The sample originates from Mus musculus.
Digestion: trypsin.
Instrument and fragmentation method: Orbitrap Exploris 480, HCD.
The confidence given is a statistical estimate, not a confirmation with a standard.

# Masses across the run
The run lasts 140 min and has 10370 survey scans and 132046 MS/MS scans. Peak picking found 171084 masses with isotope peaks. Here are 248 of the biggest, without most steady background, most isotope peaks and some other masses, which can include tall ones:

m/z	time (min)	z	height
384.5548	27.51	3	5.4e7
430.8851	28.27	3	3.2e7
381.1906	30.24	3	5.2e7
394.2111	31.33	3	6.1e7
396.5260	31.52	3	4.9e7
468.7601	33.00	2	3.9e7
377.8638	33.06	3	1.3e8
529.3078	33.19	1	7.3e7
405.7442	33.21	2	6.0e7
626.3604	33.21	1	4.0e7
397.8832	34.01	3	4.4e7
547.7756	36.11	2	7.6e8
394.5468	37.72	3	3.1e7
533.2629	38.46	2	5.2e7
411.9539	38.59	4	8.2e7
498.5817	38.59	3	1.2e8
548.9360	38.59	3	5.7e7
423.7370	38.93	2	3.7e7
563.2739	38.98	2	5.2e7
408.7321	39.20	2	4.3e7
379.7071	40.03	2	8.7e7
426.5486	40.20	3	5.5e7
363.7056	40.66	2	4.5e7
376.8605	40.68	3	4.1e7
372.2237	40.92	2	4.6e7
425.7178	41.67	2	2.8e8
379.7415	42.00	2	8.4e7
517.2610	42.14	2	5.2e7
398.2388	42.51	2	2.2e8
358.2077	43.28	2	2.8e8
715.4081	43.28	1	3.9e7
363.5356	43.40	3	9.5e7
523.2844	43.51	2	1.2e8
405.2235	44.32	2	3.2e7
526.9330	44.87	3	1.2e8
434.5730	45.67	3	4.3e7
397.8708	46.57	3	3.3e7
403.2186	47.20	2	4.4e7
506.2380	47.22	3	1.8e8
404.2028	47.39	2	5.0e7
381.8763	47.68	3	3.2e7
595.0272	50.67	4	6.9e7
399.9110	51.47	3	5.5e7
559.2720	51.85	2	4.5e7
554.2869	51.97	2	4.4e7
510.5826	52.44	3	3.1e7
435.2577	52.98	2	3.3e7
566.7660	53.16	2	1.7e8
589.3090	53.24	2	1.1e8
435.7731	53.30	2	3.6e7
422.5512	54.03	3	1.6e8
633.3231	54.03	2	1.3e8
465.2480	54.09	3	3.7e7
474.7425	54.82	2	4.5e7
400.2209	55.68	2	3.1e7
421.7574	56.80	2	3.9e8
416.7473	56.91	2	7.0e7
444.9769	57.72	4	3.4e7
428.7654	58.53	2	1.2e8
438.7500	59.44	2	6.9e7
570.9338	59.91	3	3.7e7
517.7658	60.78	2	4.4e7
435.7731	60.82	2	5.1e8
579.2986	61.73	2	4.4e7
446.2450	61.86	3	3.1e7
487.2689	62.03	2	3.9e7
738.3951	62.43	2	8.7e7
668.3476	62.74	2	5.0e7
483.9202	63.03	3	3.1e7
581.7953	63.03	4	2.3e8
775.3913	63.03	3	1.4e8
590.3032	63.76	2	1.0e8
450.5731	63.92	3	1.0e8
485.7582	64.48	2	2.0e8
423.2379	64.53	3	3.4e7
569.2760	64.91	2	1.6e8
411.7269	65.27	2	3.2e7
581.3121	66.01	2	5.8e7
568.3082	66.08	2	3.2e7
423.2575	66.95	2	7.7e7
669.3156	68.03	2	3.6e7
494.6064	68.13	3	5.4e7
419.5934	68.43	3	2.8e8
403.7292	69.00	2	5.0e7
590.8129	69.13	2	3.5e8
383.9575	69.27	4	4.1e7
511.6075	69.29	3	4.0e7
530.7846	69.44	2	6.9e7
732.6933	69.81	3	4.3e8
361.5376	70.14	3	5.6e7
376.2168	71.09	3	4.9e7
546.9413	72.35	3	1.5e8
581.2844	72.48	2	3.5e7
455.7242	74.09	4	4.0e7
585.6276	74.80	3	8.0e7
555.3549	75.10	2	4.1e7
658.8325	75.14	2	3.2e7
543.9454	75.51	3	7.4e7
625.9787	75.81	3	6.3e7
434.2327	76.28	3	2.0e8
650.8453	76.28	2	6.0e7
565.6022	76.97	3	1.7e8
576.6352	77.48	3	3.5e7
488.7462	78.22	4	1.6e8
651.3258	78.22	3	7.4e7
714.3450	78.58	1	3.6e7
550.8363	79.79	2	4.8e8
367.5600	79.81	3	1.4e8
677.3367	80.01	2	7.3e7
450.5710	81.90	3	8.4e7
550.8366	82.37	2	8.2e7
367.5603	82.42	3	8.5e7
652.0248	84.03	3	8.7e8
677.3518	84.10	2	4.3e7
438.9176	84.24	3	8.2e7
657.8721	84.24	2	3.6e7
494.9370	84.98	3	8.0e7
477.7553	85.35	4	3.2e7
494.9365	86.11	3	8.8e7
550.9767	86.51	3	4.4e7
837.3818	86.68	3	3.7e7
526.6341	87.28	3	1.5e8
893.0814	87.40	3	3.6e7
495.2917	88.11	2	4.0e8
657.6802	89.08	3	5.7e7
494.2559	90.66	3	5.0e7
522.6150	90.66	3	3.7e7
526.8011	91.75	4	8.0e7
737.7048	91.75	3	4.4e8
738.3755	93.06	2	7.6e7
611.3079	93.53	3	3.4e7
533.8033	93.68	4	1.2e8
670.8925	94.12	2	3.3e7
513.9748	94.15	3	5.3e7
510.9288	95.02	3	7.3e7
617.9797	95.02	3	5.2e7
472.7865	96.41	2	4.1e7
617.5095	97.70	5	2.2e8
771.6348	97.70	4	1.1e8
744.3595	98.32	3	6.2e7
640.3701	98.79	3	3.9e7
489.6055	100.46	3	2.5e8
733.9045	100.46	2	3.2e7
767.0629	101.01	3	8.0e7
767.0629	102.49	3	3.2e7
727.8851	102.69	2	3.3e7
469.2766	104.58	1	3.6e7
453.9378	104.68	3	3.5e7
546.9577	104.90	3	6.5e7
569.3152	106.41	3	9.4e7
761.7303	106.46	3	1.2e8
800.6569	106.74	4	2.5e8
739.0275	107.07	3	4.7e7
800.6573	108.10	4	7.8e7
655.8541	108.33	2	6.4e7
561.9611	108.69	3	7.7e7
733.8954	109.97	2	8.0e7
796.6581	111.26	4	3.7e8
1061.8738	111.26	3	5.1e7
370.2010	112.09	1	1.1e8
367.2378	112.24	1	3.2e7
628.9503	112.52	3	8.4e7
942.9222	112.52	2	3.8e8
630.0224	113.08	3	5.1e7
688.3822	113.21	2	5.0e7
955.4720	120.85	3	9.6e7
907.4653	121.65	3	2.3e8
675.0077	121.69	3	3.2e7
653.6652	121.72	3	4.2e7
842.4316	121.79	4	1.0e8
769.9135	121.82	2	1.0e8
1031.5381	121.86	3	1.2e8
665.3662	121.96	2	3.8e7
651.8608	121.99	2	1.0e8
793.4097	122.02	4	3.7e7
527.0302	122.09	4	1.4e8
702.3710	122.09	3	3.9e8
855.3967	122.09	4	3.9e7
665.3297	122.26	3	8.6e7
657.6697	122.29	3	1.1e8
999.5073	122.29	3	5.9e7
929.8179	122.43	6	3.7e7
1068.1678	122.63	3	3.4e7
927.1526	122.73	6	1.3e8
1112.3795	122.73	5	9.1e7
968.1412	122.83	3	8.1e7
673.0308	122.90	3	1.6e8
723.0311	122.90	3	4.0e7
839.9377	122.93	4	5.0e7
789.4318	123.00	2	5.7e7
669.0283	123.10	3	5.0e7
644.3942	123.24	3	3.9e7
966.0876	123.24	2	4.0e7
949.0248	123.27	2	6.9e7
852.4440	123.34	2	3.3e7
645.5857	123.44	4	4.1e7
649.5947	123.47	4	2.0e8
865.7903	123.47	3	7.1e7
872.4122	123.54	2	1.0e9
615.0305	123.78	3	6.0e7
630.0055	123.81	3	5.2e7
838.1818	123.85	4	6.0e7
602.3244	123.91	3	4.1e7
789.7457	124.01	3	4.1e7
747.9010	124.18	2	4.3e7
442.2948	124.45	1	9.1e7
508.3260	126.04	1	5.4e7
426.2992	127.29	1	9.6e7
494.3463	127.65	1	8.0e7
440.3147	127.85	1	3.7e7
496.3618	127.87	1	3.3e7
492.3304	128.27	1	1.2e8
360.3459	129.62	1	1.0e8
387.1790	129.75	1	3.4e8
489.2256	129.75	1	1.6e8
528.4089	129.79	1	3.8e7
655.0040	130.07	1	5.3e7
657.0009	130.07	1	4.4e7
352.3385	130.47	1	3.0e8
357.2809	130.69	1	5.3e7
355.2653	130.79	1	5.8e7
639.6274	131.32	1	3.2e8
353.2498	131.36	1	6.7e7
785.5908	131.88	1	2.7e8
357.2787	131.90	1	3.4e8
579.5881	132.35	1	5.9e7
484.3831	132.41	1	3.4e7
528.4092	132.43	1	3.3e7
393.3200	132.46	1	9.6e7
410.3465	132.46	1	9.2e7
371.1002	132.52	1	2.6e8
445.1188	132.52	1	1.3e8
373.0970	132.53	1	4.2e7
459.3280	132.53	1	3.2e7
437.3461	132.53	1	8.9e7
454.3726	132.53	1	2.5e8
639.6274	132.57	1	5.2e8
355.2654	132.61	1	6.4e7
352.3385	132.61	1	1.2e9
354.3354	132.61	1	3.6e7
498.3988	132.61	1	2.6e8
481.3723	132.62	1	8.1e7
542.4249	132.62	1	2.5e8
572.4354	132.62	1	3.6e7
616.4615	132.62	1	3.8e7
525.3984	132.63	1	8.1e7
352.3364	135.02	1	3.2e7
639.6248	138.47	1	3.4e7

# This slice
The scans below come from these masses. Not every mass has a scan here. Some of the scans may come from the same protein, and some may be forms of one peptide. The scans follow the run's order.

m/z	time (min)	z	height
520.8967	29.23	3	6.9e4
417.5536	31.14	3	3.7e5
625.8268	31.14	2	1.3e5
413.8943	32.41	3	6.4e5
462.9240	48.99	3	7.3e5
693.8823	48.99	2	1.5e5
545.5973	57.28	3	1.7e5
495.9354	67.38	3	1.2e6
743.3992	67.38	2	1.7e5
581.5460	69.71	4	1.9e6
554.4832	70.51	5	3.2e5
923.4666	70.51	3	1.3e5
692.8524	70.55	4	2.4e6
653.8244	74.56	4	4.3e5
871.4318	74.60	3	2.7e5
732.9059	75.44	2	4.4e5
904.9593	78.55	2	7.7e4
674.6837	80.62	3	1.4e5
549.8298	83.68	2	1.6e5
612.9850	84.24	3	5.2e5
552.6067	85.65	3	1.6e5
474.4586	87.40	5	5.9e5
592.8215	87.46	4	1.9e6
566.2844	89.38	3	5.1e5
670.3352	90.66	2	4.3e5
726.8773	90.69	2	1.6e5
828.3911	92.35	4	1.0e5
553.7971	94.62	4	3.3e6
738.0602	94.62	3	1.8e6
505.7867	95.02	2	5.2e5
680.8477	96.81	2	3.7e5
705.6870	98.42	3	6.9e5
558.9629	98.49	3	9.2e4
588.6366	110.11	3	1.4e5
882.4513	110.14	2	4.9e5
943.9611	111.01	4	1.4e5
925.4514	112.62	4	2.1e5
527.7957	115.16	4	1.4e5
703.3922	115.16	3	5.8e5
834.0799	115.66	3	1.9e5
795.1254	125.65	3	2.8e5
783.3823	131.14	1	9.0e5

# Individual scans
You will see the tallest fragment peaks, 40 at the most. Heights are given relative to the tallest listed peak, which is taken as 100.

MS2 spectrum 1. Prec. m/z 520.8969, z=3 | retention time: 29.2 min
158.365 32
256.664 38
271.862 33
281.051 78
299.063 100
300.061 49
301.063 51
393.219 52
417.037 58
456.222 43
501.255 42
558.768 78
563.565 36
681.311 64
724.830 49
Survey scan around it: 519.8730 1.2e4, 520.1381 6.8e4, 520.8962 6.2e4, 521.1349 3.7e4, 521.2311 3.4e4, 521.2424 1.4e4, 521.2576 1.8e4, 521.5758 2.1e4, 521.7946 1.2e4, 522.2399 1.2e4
Ranking:
  EADEDSEPEREVR | 90%
Source protein: Ubiquitin carboxyl-terminal hydrolase 39 (Usp39, Q3TIX9)
Labelled peaks:
393.219	y6^2
501.255	y8^2
558.768	y9^2

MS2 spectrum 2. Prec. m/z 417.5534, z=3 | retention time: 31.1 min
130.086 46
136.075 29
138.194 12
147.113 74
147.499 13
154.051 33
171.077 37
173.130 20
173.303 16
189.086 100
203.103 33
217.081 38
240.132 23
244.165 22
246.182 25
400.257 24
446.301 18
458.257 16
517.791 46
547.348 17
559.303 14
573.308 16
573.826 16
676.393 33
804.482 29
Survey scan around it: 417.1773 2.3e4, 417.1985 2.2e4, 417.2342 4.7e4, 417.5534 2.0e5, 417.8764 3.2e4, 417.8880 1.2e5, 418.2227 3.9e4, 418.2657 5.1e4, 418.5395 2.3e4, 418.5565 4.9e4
Ranking:
  SETEKETSLVK | 99%
Source protein: Centrosomal protein of 170 kDa (Cep170, Q6A065)
Labelled peaks:
130.086	y1-17
147.113	y1
189.086	a2
217.081	b2
246.182	y2
446.301	y4
458.257	y8-18^2
517.791	y9^2
547.348	y5
573.308	y10-18^2
676.393	y6
804.482	y7

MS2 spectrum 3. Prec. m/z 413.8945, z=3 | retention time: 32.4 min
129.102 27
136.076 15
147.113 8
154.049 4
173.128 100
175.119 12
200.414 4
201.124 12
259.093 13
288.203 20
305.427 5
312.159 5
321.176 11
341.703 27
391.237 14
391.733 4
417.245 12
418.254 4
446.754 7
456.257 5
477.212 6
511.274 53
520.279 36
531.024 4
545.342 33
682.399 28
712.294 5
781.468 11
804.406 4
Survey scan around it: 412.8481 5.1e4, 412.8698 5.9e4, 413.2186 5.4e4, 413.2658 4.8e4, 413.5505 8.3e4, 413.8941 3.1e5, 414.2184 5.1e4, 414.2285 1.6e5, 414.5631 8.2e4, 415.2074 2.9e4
Ranking:
  SIEEVHKEIR | 99%
Source protein: Thymidylate kinase (Dtymk, P97930)
Labelled peaks:
173.128	a2
175.119	y1
201.124	b2
259.093	EE internal
288.203	y2
312.159	b3-18
341.703	y5^2
391.237	y6^2
417.245	y3
446.754	y7-18^2
511.274	y8-18^2
520.279	y8^2
545.342	y4
682.399	y5
781.468	y6

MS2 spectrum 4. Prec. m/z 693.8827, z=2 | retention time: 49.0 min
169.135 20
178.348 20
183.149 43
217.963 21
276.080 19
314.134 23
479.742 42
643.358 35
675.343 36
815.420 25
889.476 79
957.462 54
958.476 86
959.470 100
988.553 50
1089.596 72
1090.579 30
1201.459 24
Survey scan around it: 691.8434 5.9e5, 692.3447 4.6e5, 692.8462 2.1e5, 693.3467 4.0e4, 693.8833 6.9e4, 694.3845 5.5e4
Ranking:
  TPVTVTLKENER | 90%
Source protein: Hypoxia up-regulated protein 1 (Hyou1, Q9JKR6)
Labelled peaks:
643.358	y11^2
675.343	y5
889.476	y7
988.553	y8
1089.596	y9

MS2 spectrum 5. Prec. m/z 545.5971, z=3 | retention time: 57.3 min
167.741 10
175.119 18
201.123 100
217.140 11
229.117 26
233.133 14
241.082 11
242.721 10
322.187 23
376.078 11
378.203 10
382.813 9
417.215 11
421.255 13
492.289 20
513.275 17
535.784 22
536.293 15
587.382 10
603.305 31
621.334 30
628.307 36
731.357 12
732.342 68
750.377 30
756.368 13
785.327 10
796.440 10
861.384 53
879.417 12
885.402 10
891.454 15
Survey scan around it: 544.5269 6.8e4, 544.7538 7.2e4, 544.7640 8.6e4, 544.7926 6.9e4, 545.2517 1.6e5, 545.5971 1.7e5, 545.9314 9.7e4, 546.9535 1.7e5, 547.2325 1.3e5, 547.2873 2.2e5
Ranking:
  RINEDQEEEAVFR | 99%
Source protein: Cytosolic endo-beta-N-acetylglucosaminidase (Engase, Q8BX80)
Labelled peaks:
175.119	y1
322.187	y2
421.255	y3
492.289	y4
513.275	b4
621.334	y5
628.307	b5
750.377	y6
756.368	b6
879.417	y7
885.402	b7

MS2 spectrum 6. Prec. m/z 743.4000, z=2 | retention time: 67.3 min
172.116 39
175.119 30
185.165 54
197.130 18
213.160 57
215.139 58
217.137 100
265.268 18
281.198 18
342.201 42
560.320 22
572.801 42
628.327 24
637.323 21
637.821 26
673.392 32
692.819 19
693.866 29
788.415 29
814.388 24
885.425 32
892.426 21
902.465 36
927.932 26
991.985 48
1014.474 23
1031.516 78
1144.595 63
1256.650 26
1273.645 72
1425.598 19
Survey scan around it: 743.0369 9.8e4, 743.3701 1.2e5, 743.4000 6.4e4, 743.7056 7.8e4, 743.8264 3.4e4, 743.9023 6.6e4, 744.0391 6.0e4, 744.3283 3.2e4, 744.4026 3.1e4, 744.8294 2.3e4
Ranking:
  VLELENDLQKER | 99%
Source protein: Huntingtin-interacting protein 1 (Hip1, Q8VD75)
Labelled peaks:
175.119	y1
185.165	a2
213.160	b2
342.201	b3
560.320	y4
572.801	y9^2
628.327	y10-18^2
637.323	y10^2
637.821	y10^2 13C
673.392	y5
693.866	y11^2
788.415	y6
902.465	y7
1014.474	y8-17
1031.516	y8
1144.595	y9
1273.645	y10

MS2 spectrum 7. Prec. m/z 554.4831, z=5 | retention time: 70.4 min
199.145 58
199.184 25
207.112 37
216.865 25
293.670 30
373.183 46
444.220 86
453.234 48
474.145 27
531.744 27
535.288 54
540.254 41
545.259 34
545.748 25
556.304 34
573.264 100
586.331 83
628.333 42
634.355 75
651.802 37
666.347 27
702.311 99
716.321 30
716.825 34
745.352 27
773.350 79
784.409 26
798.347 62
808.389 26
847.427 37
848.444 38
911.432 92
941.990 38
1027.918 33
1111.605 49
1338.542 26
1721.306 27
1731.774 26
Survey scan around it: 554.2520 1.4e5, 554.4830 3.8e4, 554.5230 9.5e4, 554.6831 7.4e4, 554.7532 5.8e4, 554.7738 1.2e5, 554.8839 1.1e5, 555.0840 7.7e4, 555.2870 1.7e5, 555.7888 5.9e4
Ranking:
  RSEAEEAITSFNGHKPPGSSEPITVK | 90%
Source protein: ELAV-like protein 1 (Elavl1, P70372)
Labelled peaks:
373.183	b3
444.220	b4
556.304	y11^2
573.264	b5
628.333	y18^3
702.311	b6
745.352	a7
773.350	b7
941.990	y18^2
1111.605	y11

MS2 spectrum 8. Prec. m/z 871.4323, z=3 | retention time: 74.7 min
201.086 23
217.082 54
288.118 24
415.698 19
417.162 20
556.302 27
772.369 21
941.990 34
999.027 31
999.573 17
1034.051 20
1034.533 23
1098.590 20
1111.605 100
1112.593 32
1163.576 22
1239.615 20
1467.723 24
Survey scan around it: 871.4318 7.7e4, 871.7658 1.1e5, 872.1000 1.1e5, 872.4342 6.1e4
Against scan 7, this peptide measures about 156.10 Da lighter. The peaks in common include that scan's y11, y11^2 and y18^2. Shifted by that mass: that scan's b3 to 217.082 (b2 here), b4 to 288.118 (b3 here), b5 to 417.162 (b4 here).
Ranking:
  SEAEEAITSFNGHKPPGSSEPITVK | 90%
Source protein: ELAV-like protein 1 (Elavl1, P70372)
Labelled peaks:
201.086	EA internal
217.082	b2
288.118	b3
417.162	b4
556.302	y11^2
941.990	y18^2
1034.051	y20^2
1111.605	y11

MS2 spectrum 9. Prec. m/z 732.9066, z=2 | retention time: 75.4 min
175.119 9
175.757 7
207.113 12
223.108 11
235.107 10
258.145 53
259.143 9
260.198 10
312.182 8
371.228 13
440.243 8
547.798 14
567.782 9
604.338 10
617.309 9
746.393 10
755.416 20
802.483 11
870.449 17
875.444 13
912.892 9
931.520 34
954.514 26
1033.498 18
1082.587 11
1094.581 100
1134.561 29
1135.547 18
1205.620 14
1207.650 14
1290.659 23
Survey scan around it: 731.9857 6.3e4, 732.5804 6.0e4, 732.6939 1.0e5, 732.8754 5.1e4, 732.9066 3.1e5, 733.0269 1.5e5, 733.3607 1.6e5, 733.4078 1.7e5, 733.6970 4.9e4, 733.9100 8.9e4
Ranking: unassigned

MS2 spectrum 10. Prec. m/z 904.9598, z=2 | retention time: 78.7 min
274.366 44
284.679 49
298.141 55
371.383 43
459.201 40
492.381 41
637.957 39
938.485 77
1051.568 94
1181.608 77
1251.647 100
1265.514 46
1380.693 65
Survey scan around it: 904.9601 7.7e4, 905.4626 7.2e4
Ranking:
  VSELEAELAEQQHLGR | 90%
Source protein: Huntingtin-interacting protein 1 (Hip1, Q8VD75)
Labelled peaks:
298.141	b3-18
938.485	y8
1051.568	y9
1251.647	y11
1380.693	y12

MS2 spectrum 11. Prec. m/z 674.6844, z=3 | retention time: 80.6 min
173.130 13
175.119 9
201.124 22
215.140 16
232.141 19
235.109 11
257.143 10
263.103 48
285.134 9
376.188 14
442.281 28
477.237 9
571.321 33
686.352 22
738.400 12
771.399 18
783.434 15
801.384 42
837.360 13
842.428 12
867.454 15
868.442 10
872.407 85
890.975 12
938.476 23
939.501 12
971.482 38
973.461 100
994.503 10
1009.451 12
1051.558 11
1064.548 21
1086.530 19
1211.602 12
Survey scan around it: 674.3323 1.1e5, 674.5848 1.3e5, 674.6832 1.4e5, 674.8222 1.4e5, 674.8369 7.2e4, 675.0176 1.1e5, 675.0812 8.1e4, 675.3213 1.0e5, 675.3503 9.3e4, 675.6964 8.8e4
Ranking:
  GRVSELEAELAEQQHLGR | 90%
Source protein: Huntingtin-interacting protein 1 (Hip1, Q8VD75)
Labelled peaks:
175.119	y1
232.141	y2
477.237	b9-18^2
738.400	y6
771.399	b7
842.428	b8
867.454	y7
938.476	y8
971.482	b9
1051.558	y9

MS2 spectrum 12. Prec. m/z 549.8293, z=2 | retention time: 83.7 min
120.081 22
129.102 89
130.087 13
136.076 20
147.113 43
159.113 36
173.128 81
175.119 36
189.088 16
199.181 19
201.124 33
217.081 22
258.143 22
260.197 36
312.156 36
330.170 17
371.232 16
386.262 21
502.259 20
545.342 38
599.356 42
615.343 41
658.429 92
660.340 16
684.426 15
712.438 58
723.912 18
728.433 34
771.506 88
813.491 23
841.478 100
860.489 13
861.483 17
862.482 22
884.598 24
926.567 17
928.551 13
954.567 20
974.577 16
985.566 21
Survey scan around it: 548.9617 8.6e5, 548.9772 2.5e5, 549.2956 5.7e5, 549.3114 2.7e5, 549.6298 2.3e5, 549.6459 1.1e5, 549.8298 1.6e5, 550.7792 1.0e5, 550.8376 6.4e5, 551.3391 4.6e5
Ranking:
  IGSILLETPR | 99%
Source protein: ATP-dependent RNA helicase DHX58 (Dhx58, Q99J87)
Labelled peaks:
175.119	y1
258.143	b3
371.232	b4
502.259	y4
615.343	y5
728.433	y6
928.551	y8
985.566	y9

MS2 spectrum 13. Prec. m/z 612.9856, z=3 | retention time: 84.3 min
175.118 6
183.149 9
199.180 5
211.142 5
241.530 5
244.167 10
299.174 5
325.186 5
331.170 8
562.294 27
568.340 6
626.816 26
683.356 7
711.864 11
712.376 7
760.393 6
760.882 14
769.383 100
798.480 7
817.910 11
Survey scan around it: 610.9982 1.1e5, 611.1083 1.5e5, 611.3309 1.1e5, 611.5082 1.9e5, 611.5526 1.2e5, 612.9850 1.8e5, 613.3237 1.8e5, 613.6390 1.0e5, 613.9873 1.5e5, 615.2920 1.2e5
Ranking:
  RELLGRGPEDEIGDPLA | 90%
Source protein: Prolow-density lipoprotein receptor-related protein 1 (Lrp1, Q91ZX7)
Labelled peaks:
183.149	PL-28 internal
211.142	PL internal
562.294	b10^2
626.816	b11^2
683.356	b12^2
711.864	b13^2
769.383	b14^2
817.910	b15^2

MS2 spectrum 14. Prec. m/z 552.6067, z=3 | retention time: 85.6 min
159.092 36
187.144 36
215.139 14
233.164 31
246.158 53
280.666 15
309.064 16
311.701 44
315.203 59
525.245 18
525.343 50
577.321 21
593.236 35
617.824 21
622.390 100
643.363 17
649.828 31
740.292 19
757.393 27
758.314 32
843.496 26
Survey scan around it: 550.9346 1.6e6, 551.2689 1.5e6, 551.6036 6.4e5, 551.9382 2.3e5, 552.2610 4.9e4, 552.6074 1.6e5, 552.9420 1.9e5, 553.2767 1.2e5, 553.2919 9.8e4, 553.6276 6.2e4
Ranking:
  EHQDTFFEPPLPAK | 90%
Source protein: Peroxisomal N(1)-acetyl-spermine/spermidine oxidase (Paox, Q8C0L6)
Labelled peaks:
311.701	y6^2
315.203	y3
525.343	y5
593.236	b5-18
622.390	y6
740.292	b6-18
758.314	b6

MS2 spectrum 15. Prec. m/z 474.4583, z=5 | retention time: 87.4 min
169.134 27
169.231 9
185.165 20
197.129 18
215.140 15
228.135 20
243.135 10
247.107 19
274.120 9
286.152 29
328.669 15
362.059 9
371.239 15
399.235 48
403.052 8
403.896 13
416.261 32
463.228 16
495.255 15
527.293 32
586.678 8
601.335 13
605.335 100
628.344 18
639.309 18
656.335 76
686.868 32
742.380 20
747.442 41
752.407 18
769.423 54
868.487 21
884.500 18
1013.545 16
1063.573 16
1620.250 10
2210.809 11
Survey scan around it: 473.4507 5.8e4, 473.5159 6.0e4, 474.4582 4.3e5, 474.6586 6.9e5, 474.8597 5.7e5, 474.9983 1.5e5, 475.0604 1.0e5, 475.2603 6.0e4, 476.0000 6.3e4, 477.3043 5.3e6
Ranking:
  RELQELVQYPVEHPDKFLK | 99%
Source protein: Transitional endoplasmic reticulum ATPase (Vcp, Q01853)
Labelled peaks:
169.134	PV-28 internal
197.129	PV internal
215.140	EL-28 internal
228.135	VQ internal
243.135	EL internal
286.152	b2
328.669	b5^2
371.239	a3
399.235	b3
403.896	y10^3
463.228	PVEH internal
527.293	b4
601.335	PDKFL internal
605.335	y10^2
628.344	a5
639.309	b5-17
656.335	b5
686.868	y11^2
742.380	y12-17^2
747.442	y6
752.407	b6-17
769.423	b6
868.487	b7
884.500	y7
1013.545	y8

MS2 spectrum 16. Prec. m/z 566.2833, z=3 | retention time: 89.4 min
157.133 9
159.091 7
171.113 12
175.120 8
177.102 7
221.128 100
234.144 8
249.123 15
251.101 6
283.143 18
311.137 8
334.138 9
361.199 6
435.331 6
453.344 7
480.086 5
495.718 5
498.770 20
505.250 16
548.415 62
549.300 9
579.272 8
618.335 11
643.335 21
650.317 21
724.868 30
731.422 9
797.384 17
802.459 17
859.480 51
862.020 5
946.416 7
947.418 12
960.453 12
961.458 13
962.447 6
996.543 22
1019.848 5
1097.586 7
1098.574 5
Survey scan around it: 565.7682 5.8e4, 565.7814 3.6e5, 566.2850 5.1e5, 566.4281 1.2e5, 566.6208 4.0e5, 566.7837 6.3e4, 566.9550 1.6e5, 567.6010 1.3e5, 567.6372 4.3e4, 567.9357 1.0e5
Ranking:
  TFYSTTHGALLSGWR | 99%
Source protein: Peroxisomal N(1)-acetyl-spermine/spermidine oxidase (Paox, Q8C0L6)
Labelled peaks:
159.091	W immonium
175.120	y1
221.128	a2
249.123	b2
251.101	YS internal
283.143	FY-28 internal
311.137	FY internal
361.199	y2
498.770	y9^2
505.250	y4
549.300	y10^2
618.335	y5
643.335	y12^2
724.868	y13^2
731.422	y6
802.459	y7
859.480	y8
996.543	y9
1097.586	y10

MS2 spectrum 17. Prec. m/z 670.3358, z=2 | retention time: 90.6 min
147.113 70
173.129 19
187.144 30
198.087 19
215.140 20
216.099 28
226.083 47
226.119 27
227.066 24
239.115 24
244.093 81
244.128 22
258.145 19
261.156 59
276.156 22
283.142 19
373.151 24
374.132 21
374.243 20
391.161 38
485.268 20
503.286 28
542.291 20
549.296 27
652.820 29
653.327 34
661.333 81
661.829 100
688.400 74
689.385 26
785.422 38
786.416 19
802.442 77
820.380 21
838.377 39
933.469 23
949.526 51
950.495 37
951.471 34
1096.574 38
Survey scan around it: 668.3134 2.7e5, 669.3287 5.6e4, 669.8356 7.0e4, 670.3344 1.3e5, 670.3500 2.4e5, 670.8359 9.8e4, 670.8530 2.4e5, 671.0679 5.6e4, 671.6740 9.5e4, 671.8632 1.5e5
Ranking:
  QDFFNGKELNK | 99%
Source protein: Heat shock cognate 71 kDa protein (Hspa8, P63017) (or a close relative)
Labelled peaks:
147.113	y1
216.099	a2
226.083	b2-18
227.066	b2-17
244.093	b2
244.128	y2-17
258.145	KE internal
261.156	y2
373.151	b3-18
374.132	b3-17
374.243	y3
391.161	b3
485.268	y4-18
503.286	y4
661.333	p-18^2
661.829	p-17^2
688.400	y6
785.422	y7-17
802.442	y7
1096.574	y9

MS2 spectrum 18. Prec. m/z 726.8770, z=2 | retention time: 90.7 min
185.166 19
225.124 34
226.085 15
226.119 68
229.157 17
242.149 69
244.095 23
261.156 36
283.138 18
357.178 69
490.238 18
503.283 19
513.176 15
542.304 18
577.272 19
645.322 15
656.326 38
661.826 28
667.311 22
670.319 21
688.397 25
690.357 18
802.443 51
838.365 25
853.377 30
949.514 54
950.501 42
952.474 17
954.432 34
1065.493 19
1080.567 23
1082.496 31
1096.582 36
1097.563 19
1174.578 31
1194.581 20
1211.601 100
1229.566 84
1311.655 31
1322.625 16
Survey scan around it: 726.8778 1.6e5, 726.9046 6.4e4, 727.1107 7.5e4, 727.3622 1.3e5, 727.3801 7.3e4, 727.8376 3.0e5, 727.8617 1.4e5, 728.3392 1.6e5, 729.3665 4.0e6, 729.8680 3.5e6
Against scan 17, this peptide measures about 113.08 Da heavier. The two peak together, so the shorter may have broken off the longer in the ion source. Recurring here: that scan's y2, y4, y6, y7 and y9. Moved by the same mass: that scan's b2 to 357.178 (b3 here).
Ranking:
  LQDFFNGKELNK | 99%
Source protein: Heat shock cognate 71 kDa protein (Hspa8, P63017) (or a close relative)
Labelled peaks:
225.124	b2-17
242.149	b2
244.095	QD internal
261.156	y2
357.178	b3
503.283	y4
645.322	b11-17^2
661.826	y11-17^2
688.397	y6
802.443	y7
949.514	y8
1096.582	y9
1174.578	b10-18
1194.581	y10-17
1211.601	y10
1322.625	y11-17

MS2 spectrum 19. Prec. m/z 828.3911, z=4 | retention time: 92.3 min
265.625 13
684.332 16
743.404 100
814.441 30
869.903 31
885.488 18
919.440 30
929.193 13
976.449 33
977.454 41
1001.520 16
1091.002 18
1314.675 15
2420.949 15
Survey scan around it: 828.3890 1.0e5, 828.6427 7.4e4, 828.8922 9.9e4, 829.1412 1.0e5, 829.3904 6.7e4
Ranking:
  NHEEEMLALRGQTGGDVNVEMDAAPGVDLSR | 90%
Source protein: Keratin, type I cytoskeletal 16 (KRT16, P08779, Homo sapiens) (or a close relative), a common contaminant
Labelled peaks:
684.332	b19^3
743.404	y7
814.441	y8
869.903	b16^2
885.488	y9
919.440	b17^2
976.449	b18^2
977.454	y28^3

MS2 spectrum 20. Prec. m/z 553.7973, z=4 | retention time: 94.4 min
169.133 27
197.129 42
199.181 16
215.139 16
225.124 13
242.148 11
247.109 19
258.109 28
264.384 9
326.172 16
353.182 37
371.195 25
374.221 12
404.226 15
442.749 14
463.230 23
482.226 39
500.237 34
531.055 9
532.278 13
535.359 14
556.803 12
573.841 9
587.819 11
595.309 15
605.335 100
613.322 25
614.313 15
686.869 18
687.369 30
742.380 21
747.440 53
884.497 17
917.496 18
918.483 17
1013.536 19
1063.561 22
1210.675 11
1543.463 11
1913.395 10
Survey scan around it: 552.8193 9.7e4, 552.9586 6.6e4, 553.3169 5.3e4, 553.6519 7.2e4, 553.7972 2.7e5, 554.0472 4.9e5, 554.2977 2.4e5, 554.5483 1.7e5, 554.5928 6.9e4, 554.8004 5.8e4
Relative to scan 15, this peptide measures about 156.10 Da lighter. The peaks in common include scan 15's y6, y7, y8, y10^2 and y11^2. Moved by the same mass: that scan's b4 to 371.195 (b3 here), b5 to 500.237 (b4 here), b6 to 613.322 (b5 here).
Ranking:
  ELQELVQYPVEHPDKFLK | 99%
Source protein: Transitional endoplasmic reticulum ATPase (Vcp, Q01853)
Labelled peaks:
169.133	PV-28 internal
197.129	PV internal
215.139	a2
225.124	b2-18
242.148	LQ internal
258.109	QE internal
326.172	PVE internal
353.182	b3-18
371.195	b3
374.221	y6^2
442.749	y7^2
463.230	PVEH internal
482.226	b4-18
500.237	b4
535.359	y4
556.803	y9^2
595.309	b5-18
605.335	y10^2
613.322	b5
686.869	y11^2
687.369	y11^2 13C
742.380	y12-17^2
747.440	y6
884.497	y7
1013.536	y8

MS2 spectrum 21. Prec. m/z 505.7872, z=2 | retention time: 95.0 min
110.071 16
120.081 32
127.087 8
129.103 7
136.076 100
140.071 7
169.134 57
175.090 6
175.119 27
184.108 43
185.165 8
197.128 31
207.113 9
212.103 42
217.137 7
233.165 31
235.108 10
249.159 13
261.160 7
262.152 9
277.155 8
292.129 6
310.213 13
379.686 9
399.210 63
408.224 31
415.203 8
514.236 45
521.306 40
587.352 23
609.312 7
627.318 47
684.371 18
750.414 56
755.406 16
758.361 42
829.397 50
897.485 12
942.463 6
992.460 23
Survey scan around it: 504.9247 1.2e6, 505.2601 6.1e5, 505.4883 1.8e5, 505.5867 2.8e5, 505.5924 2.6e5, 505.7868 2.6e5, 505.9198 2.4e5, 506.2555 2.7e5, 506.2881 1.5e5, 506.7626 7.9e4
Ranking:
  LFYGLIER | 99%
Source protein: Peroxisomal N(1)-acetyl-spermine/spermidine oxidase (Paox, Q8C0L6)
Labelled peaks:
120.081	F immonium
136.076	Y immonium
175.119	y1
233.165	a2
261.160	b2
587.352	y5
750.414	y6
897.485	y7

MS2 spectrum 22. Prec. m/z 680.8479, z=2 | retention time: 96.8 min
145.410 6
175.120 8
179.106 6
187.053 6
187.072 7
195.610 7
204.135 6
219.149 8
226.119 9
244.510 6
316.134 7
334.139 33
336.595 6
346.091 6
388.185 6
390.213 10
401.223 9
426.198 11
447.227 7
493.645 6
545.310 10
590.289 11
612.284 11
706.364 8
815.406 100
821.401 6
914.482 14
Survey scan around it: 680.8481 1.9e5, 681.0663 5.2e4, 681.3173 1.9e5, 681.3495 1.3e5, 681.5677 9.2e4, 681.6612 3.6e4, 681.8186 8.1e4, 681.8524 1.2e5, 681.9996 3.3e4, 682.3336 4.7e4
Ranking:
  EGFLVPQAEWGK | 99%
Source protein: Cytosolic endo-beta-N-acetylglucosaminidase (Engase, Q8BX80)
Labelled peaks:
187.072	b2
204.135	y2
226.119	PQ internal
316.134	b3-18
334.139	b3
390.213	y3
426.198	PQAE internal
447.227	b4
590.289	y5
815.406	y7
914.482	y8

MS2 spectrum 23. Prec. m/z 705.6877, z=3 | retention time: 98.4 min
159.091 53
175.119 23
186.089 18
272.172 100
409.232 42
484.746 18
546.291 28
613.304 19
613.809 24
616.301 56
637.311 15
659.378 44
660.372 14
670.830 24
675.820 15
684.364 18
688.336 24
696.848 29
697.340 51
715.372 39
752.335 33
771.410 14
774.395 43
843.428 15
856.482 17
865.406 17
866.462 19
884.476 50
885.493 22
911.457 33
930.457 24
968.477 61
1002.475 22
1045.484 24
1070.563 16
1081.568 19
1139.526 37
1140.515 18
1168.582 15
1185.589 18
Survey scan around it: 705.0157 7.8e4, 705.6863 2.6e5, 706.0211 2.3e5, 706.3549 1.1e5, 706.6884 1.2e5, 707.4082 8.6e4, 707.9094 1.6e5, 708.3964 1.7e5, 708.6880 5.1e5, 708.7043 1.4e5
Ranking:
  EADRLVSLWDSQVEQSRP | 99%
Source protein: Peroxisomal N(1)-acetyl-spermine/spermidine oxidase (Paox, Q8C0L6)
Labelled peaks:
159.091	W immonium
272.172	y2
616.301	y5
684.364	b6
715.372	y6
771.410	b7
843.428	y7
856.482	a8
866.462	b8-18
884.476	b8
930.457	y8
1045.484	y9
1070.563	b9
1168.582	b10-17
1185.589	b10

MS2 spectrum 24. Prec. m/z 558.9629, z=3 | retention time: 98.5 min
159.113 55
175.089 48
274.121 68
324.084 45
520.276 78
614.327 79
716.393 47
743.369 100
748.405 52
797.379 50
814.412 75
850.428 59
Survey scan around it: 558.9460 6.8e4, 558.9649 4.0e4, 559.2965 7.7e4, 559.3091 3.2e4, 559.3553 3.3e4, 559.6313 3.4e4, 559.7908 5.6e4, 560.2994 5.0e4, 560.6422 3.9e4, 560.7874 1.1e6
Ranking:
  RELTNEALEVLMEK | 90%
Source protein: ATP-dependent RNA helicase DHX58 (Dhx58, Q99J87)
Labelled peaks:
520.276	y4
614.327	b5
743.369	b6
748.405	y6
797.379	b7-17
814.412	b7

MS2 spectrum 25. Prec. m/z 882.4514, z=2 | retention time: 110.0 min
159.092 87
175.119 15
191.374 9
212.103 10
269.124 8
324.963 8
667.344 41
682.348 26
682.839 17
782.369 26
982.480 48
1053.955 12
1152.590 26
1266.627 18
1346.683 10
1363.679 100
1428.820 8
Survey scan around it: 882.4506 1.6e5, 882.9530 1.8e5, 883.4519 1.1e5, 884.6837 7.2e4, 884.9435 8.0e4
Ranking:
  ITWPNGLTVDYVTER | 99%
Source protein: Prolow-density lipoprotein receptor-related protein 1 (Lrp1, Q91ZX7)
Labelled peaks:
159.092	W immonium
175.119	y1
212.103	PN internal
269.124	PNG internal
667.344	y5
682.348	y12^2
782.369	y6
982.480	y8
1152.590	y10
1266.627	y11
1363.679	y12

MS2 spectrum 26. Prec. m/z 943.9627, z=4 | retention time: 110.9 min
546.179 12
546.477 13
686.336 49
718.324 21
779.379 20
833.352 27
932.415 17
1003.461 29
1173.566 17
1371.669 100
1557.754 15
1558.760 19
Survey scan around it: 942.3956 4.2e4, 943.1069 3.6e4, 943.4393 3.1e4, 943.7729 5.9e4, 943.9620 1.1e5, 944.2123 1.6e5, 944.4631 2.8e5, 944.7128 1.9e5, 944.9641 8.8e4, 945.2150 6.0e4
Ranking:
  IETAAM(ox)DGTLRETLVQDNIQWPTGLAVDYHNER | 60%
Source protein: Prolow-density lipoprotein receptor-related protein 1 (Lrp1, Q91ZX7), if the peptide is right
Labelled peaks:
686.336	y12^2
718.324	y5
779.379	y13^2
833.352	y6
932.415	y7
1003.461	y8
1173.566	y10
1371.669	y12
1557.754	y13
1558.760	y13 13C

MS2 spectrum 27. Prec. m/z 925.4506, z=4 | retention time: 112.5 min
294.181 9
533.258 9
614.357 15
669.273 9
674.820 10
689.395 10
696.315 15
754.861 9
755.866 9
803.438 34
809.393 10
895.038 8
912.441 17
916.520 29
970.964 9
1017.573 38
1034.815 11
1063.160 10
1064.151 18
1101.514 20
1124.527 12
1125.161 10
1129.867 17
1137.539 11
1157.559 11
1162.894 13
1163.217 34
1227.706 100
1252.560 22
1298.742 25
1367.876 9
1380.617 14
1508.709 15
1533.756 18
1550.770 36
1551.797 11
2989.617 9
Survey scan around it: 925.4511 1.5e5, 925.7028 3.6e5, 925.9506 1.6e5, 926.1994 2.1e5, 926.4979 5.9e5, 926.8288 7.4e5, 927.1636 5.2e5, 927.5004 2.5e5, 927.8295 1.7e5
Ranking:
  VLVSLSAAGRDEGNYLDDALMKQDAQELYEAGEK | 90%
Source protein: Annexin A4 (Anxa4, P97429)
Labelled peaks:
533.258	y5
696.315	y6
754.861	y13^2
809.393	y7
912.441	y16^2
1063.160	y29^3
1129.867	y31^3
1137.539	y10
1162.894	y32^3
1252.560	y11
1380.617	y12
1508.709	y13

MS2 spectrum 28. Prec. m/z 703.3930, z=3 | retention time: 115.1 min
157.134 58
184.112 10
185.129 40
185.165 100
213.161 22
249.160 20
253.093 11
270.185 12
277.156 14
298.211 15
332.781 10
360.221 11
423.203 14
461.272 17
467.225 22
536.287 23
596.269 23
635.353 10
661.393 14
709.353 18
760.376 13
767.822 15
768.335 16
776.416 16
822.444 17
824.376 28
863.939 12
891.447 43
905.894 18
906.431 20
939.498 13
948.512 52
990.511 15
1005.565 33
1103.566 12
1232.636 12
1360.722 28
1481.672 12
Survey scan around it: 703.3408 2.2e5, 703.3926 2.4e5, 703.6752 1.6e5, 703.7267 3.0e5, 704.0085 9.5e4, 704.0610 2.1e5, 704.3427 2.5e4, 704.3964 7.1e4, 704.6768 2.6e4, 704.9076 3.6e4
Ranking:
  VIGIDHIKELVDDSITNVK | 99%
Source protein: Protein-L-isoaspartate(D-aspartate) O-methyltransferase (Pcmt1, P23506)
Labelled peaks:
185.165	a2
213.161	b2
253.093	DH internal
270.185	b3
360.221	y3
461.272	y4
635.353	b6
661.393	y6
776.416	y7
891.447	y8
939.498	y17-18^2
948.512	y17^2
990.511	y9
1005.565	b9
1232.636	y11
1360.722	y12

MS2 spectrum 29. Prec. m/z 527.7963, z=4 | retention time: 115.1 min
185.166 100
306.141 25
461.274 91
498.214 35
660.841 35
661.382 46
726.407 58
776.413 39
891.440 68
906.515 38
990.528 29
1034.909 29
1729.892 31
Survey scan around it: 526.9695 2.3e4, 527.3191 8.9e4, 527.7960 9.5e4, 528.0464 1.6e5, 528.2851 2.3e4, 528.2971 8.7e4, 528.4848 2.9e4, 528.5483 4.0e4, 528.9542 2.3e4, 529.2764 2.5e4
The same neutral mass as scan 28, in a different charge state and at about the same time. The peaks in common include that scan's y4, y6, y7, y8 and y9.
Ranking:
  VIGIDHIKELVDDSITNVK | 90%
Source protein: Protein-L-isoaspartate(D-aspartate) O-methyltransferase (Pcmt1, P23506)
Labelled peaks:
185.166	a2
461.274	y4
661.382	y6
776.413	y7
891.440	y8
990.528	y9

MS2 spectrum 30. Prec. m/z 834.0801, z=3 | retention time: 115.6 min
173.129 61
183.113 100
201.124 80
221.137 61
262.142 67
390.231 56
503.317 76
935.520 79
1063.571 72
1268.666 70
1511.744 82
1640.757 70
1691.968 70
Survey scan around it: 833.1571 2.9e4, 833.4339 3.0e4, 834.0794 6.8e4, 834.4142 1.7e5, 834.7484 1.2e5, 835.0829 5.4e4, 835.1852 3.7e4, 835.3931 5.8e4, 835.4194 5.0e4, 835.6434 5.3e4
Ranking:
  LSATSTWLEDEGFGATTVMLKDK | 90%
Source protein: Hypoxia up-regulated protein 1 (Hyou1, Q9JKR6)
Labelled peaks:
173.129	a2
183.113	b2-18
201.124	b2
262.142	y2
390.231	y3
503.317	y4
935.520	y8
1063.571	y10
1511.744	y14
1640.757	y15

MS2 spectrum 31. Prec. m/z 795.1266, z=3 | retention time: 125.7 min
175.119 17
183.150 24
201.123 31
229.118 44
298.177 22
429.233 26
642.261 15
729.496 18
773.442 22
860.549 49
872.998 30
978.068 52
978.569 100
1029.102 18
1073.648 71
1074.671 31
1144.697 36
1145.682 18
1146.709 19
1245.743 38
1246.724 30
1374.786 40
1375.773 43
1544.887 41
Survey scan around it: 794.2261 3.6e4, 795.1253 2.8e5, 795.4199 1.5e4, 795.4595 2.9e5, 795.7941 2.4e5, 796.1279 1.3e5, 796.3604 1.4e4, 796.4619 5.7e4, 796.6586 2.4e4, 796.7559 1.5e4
Ranking:
  LDVTPLSLGIETAGGVMTVLIKR | 99%
Source protein: Heat shock cognate 71 kDa protein (Hspa8, P63017)
Labelled peaks:
175.119	y1
201.123	a2
229.118	b2
298.177	VTP internal
429.233	b4
729.496	y6
860.549	y7
872.998	y17^2
978.068	y19^2
978.569	y19^2 13C
1073.648	y10
1144.697	y11
1245.743	y12
1374.786	y13
1544.887	y15

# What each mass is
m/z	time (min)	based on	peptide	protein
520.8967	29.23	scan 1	EADEDSEPEREVR	Usp39
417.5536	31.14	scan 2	SETEKETSLVK	Cep170
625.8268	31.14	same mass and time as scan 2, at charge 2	SETEKETSLVK	Cep170
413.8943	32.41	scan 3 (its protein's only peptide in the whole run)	SIEEVHKEIR	Dtymk (rests on one peptide)
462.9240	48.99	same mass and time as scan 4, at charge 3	TPVTVTLKENER	Hyou1
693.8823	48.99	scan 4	TPVTVTLKENER	Hyou1
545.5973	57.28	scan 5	RINEDQEEEAVFR	Engase
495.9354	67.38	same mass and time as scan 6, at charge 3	VLELENDLQKER	Hip1
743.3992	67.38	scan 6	VLELENDLQKER	Hip1
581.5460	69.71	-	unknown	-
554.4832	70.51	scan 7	RSEAEEAITSFNGHKPPGSSEPITVK	Elavl1
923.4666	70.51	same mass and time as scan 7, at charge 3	RSEAEEAITSFNGHKPPGSSEPITVK	Elavl1
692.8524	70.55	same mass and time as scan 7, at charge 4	RSEAEEAITSFNGHKPPGSSEPITVK	Elavl1
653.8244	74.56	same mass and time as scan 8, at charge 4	SEAEEAITSFNGHKPPGSSEPITVK	Elavl1
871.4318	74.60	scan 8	SEAEEAITSFNGHKPPGSSEPITVK	Elavl1
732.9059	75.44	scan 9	unknown	-
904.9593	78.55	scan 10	VSELEAELAEQQHLGR	Hip1
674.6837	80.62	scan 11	GRVSELEAELAEQQHLGR	Hip1
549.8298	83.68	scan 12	IGSILLETPR	Dhx58
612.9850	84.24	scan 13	RELLGRGPEDEIGDPLA	Lrp1
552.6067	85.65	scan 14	EHQDTFFEPPLPAK	Paox
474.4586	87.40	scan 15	RELQELVQYPVEHPDKFLK	Vcp
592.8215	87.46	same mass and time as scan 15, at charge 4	RELQELVQYPVEHPDKFLK	Vcp
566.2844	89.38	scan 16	TFYSTTHGALLSGWR	Paox
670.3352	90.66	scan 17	QDFFNGKELNK	Hspa8 (or a close relative)
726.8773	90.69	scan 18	LQDFFNGKELNK	Hspa8 (or a close relative)
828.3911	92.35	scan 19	NHEEEMLALRGQTGGDVNVEMDAAPGVDLSR	KRT16 of Homo sapiens (or a close relative), a contaminant
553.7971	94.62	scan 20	ELQELVQYPVEHPDKFLK	Vcp
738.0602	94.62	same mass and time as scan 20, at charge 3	ELQELVQYPVEHPDKFLK	Vcp
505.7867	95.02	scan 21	LFYGLIER	Paox
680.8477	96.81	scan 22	EGFLVPQAEWGK	Engase
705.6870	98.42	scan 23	EADRLVSLWDSQVEQSRP	Paox
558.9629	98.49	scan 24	RELTNEALEVLMEK	Dhx58
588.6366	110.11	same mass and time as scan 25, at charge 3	ITWPNGLTVDYVTER	Lrp1
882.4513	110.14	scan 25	ITWPNGLTVDYVTER	Lrp1
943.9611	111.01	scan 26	IETAAM(ox)DGTLRETLVQDNIQWPTGLAVDYHNER (uncertain)	Lrp1, if the peptide is right
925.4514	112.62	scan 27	VLVSLSAAGRDEGNYLDDALMKQDAQELYEAGEK	Anxa4
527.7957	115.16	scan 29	VIGIDHIKELVDDSITNVK	Pcmt1
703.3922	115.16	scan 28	VIGIDHIKELVDDSITNVK	Pcmt1
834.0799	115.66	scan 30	LSATSTWLEDEGFGATTVMLKDK	Hyou1
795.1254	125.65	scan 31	LDVTPLSLGIETAGGVMTVLIKR	Hspa8
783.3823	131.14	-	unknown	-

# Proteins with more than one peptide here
- Scans 4 and 30: 2 peptides of Hypoxia up-regulated protein 1 (Hyou1, Q9JKR6). These scans cover residues 68-79 and 775-797 of its 999 residues.
- Scans 5 and 22: 2 peptides of Cytosolic endo-beta-N-acetylglucosaminidase (Engase, Q8BX80). These scans cover residues 40-52 and 714-725 of its 734 residues.
- Scans 6, 10 and 11: 3 peptides of Huntingtin-interacting protein 1 (Hip1, Q8VD75). These scans cover residues 407-424 and 979-990 of its 1029 residues.
- Scans 7 and 8: 2 peptides of ELAV-like protein 1 (Elavl1, P70372). These scans cover residues 157-182 of its 326 residues.
- Scans 12 and 24: 2 peptides of ATP-dependent RNA helicase DHX58 (Dhx58, Q99J87). These scans cover residues 492-505 and 635-644 of its 678 residues.
- Scans 13 and 25: 2 peptides of Prolow-density lipoprotein receptor-related protein 1 (Lrp1, Q91ZX7). These scans cover residues 3189-3203 and 4529-4545 of its 4545 residues. Scan 26 may belong here too.
- Scans 14, 16, 21 and 23: 4 peptides of Peroxisomal N(1)-acetyl-spermine/spermidine oxidase (Paox, Q8C0L6). These scans cover residues 125-132, 287-300 and 470-502 of its 504 residues.
- Scans 15 and 20: 2 peptides of Transitional endoplasmic reticulum ATPase (Vcp, Q01853). These scans cover residues 487-505 of its 806 residues.
- Scans 17, 18 and 31: 3 peptides of Heat shock cognate 71 kDa protein (Hspa8, P63017). These scans cover residues 350-361 and 394-416 of its 646 residues. 2 of the peptides could also come from a close relative.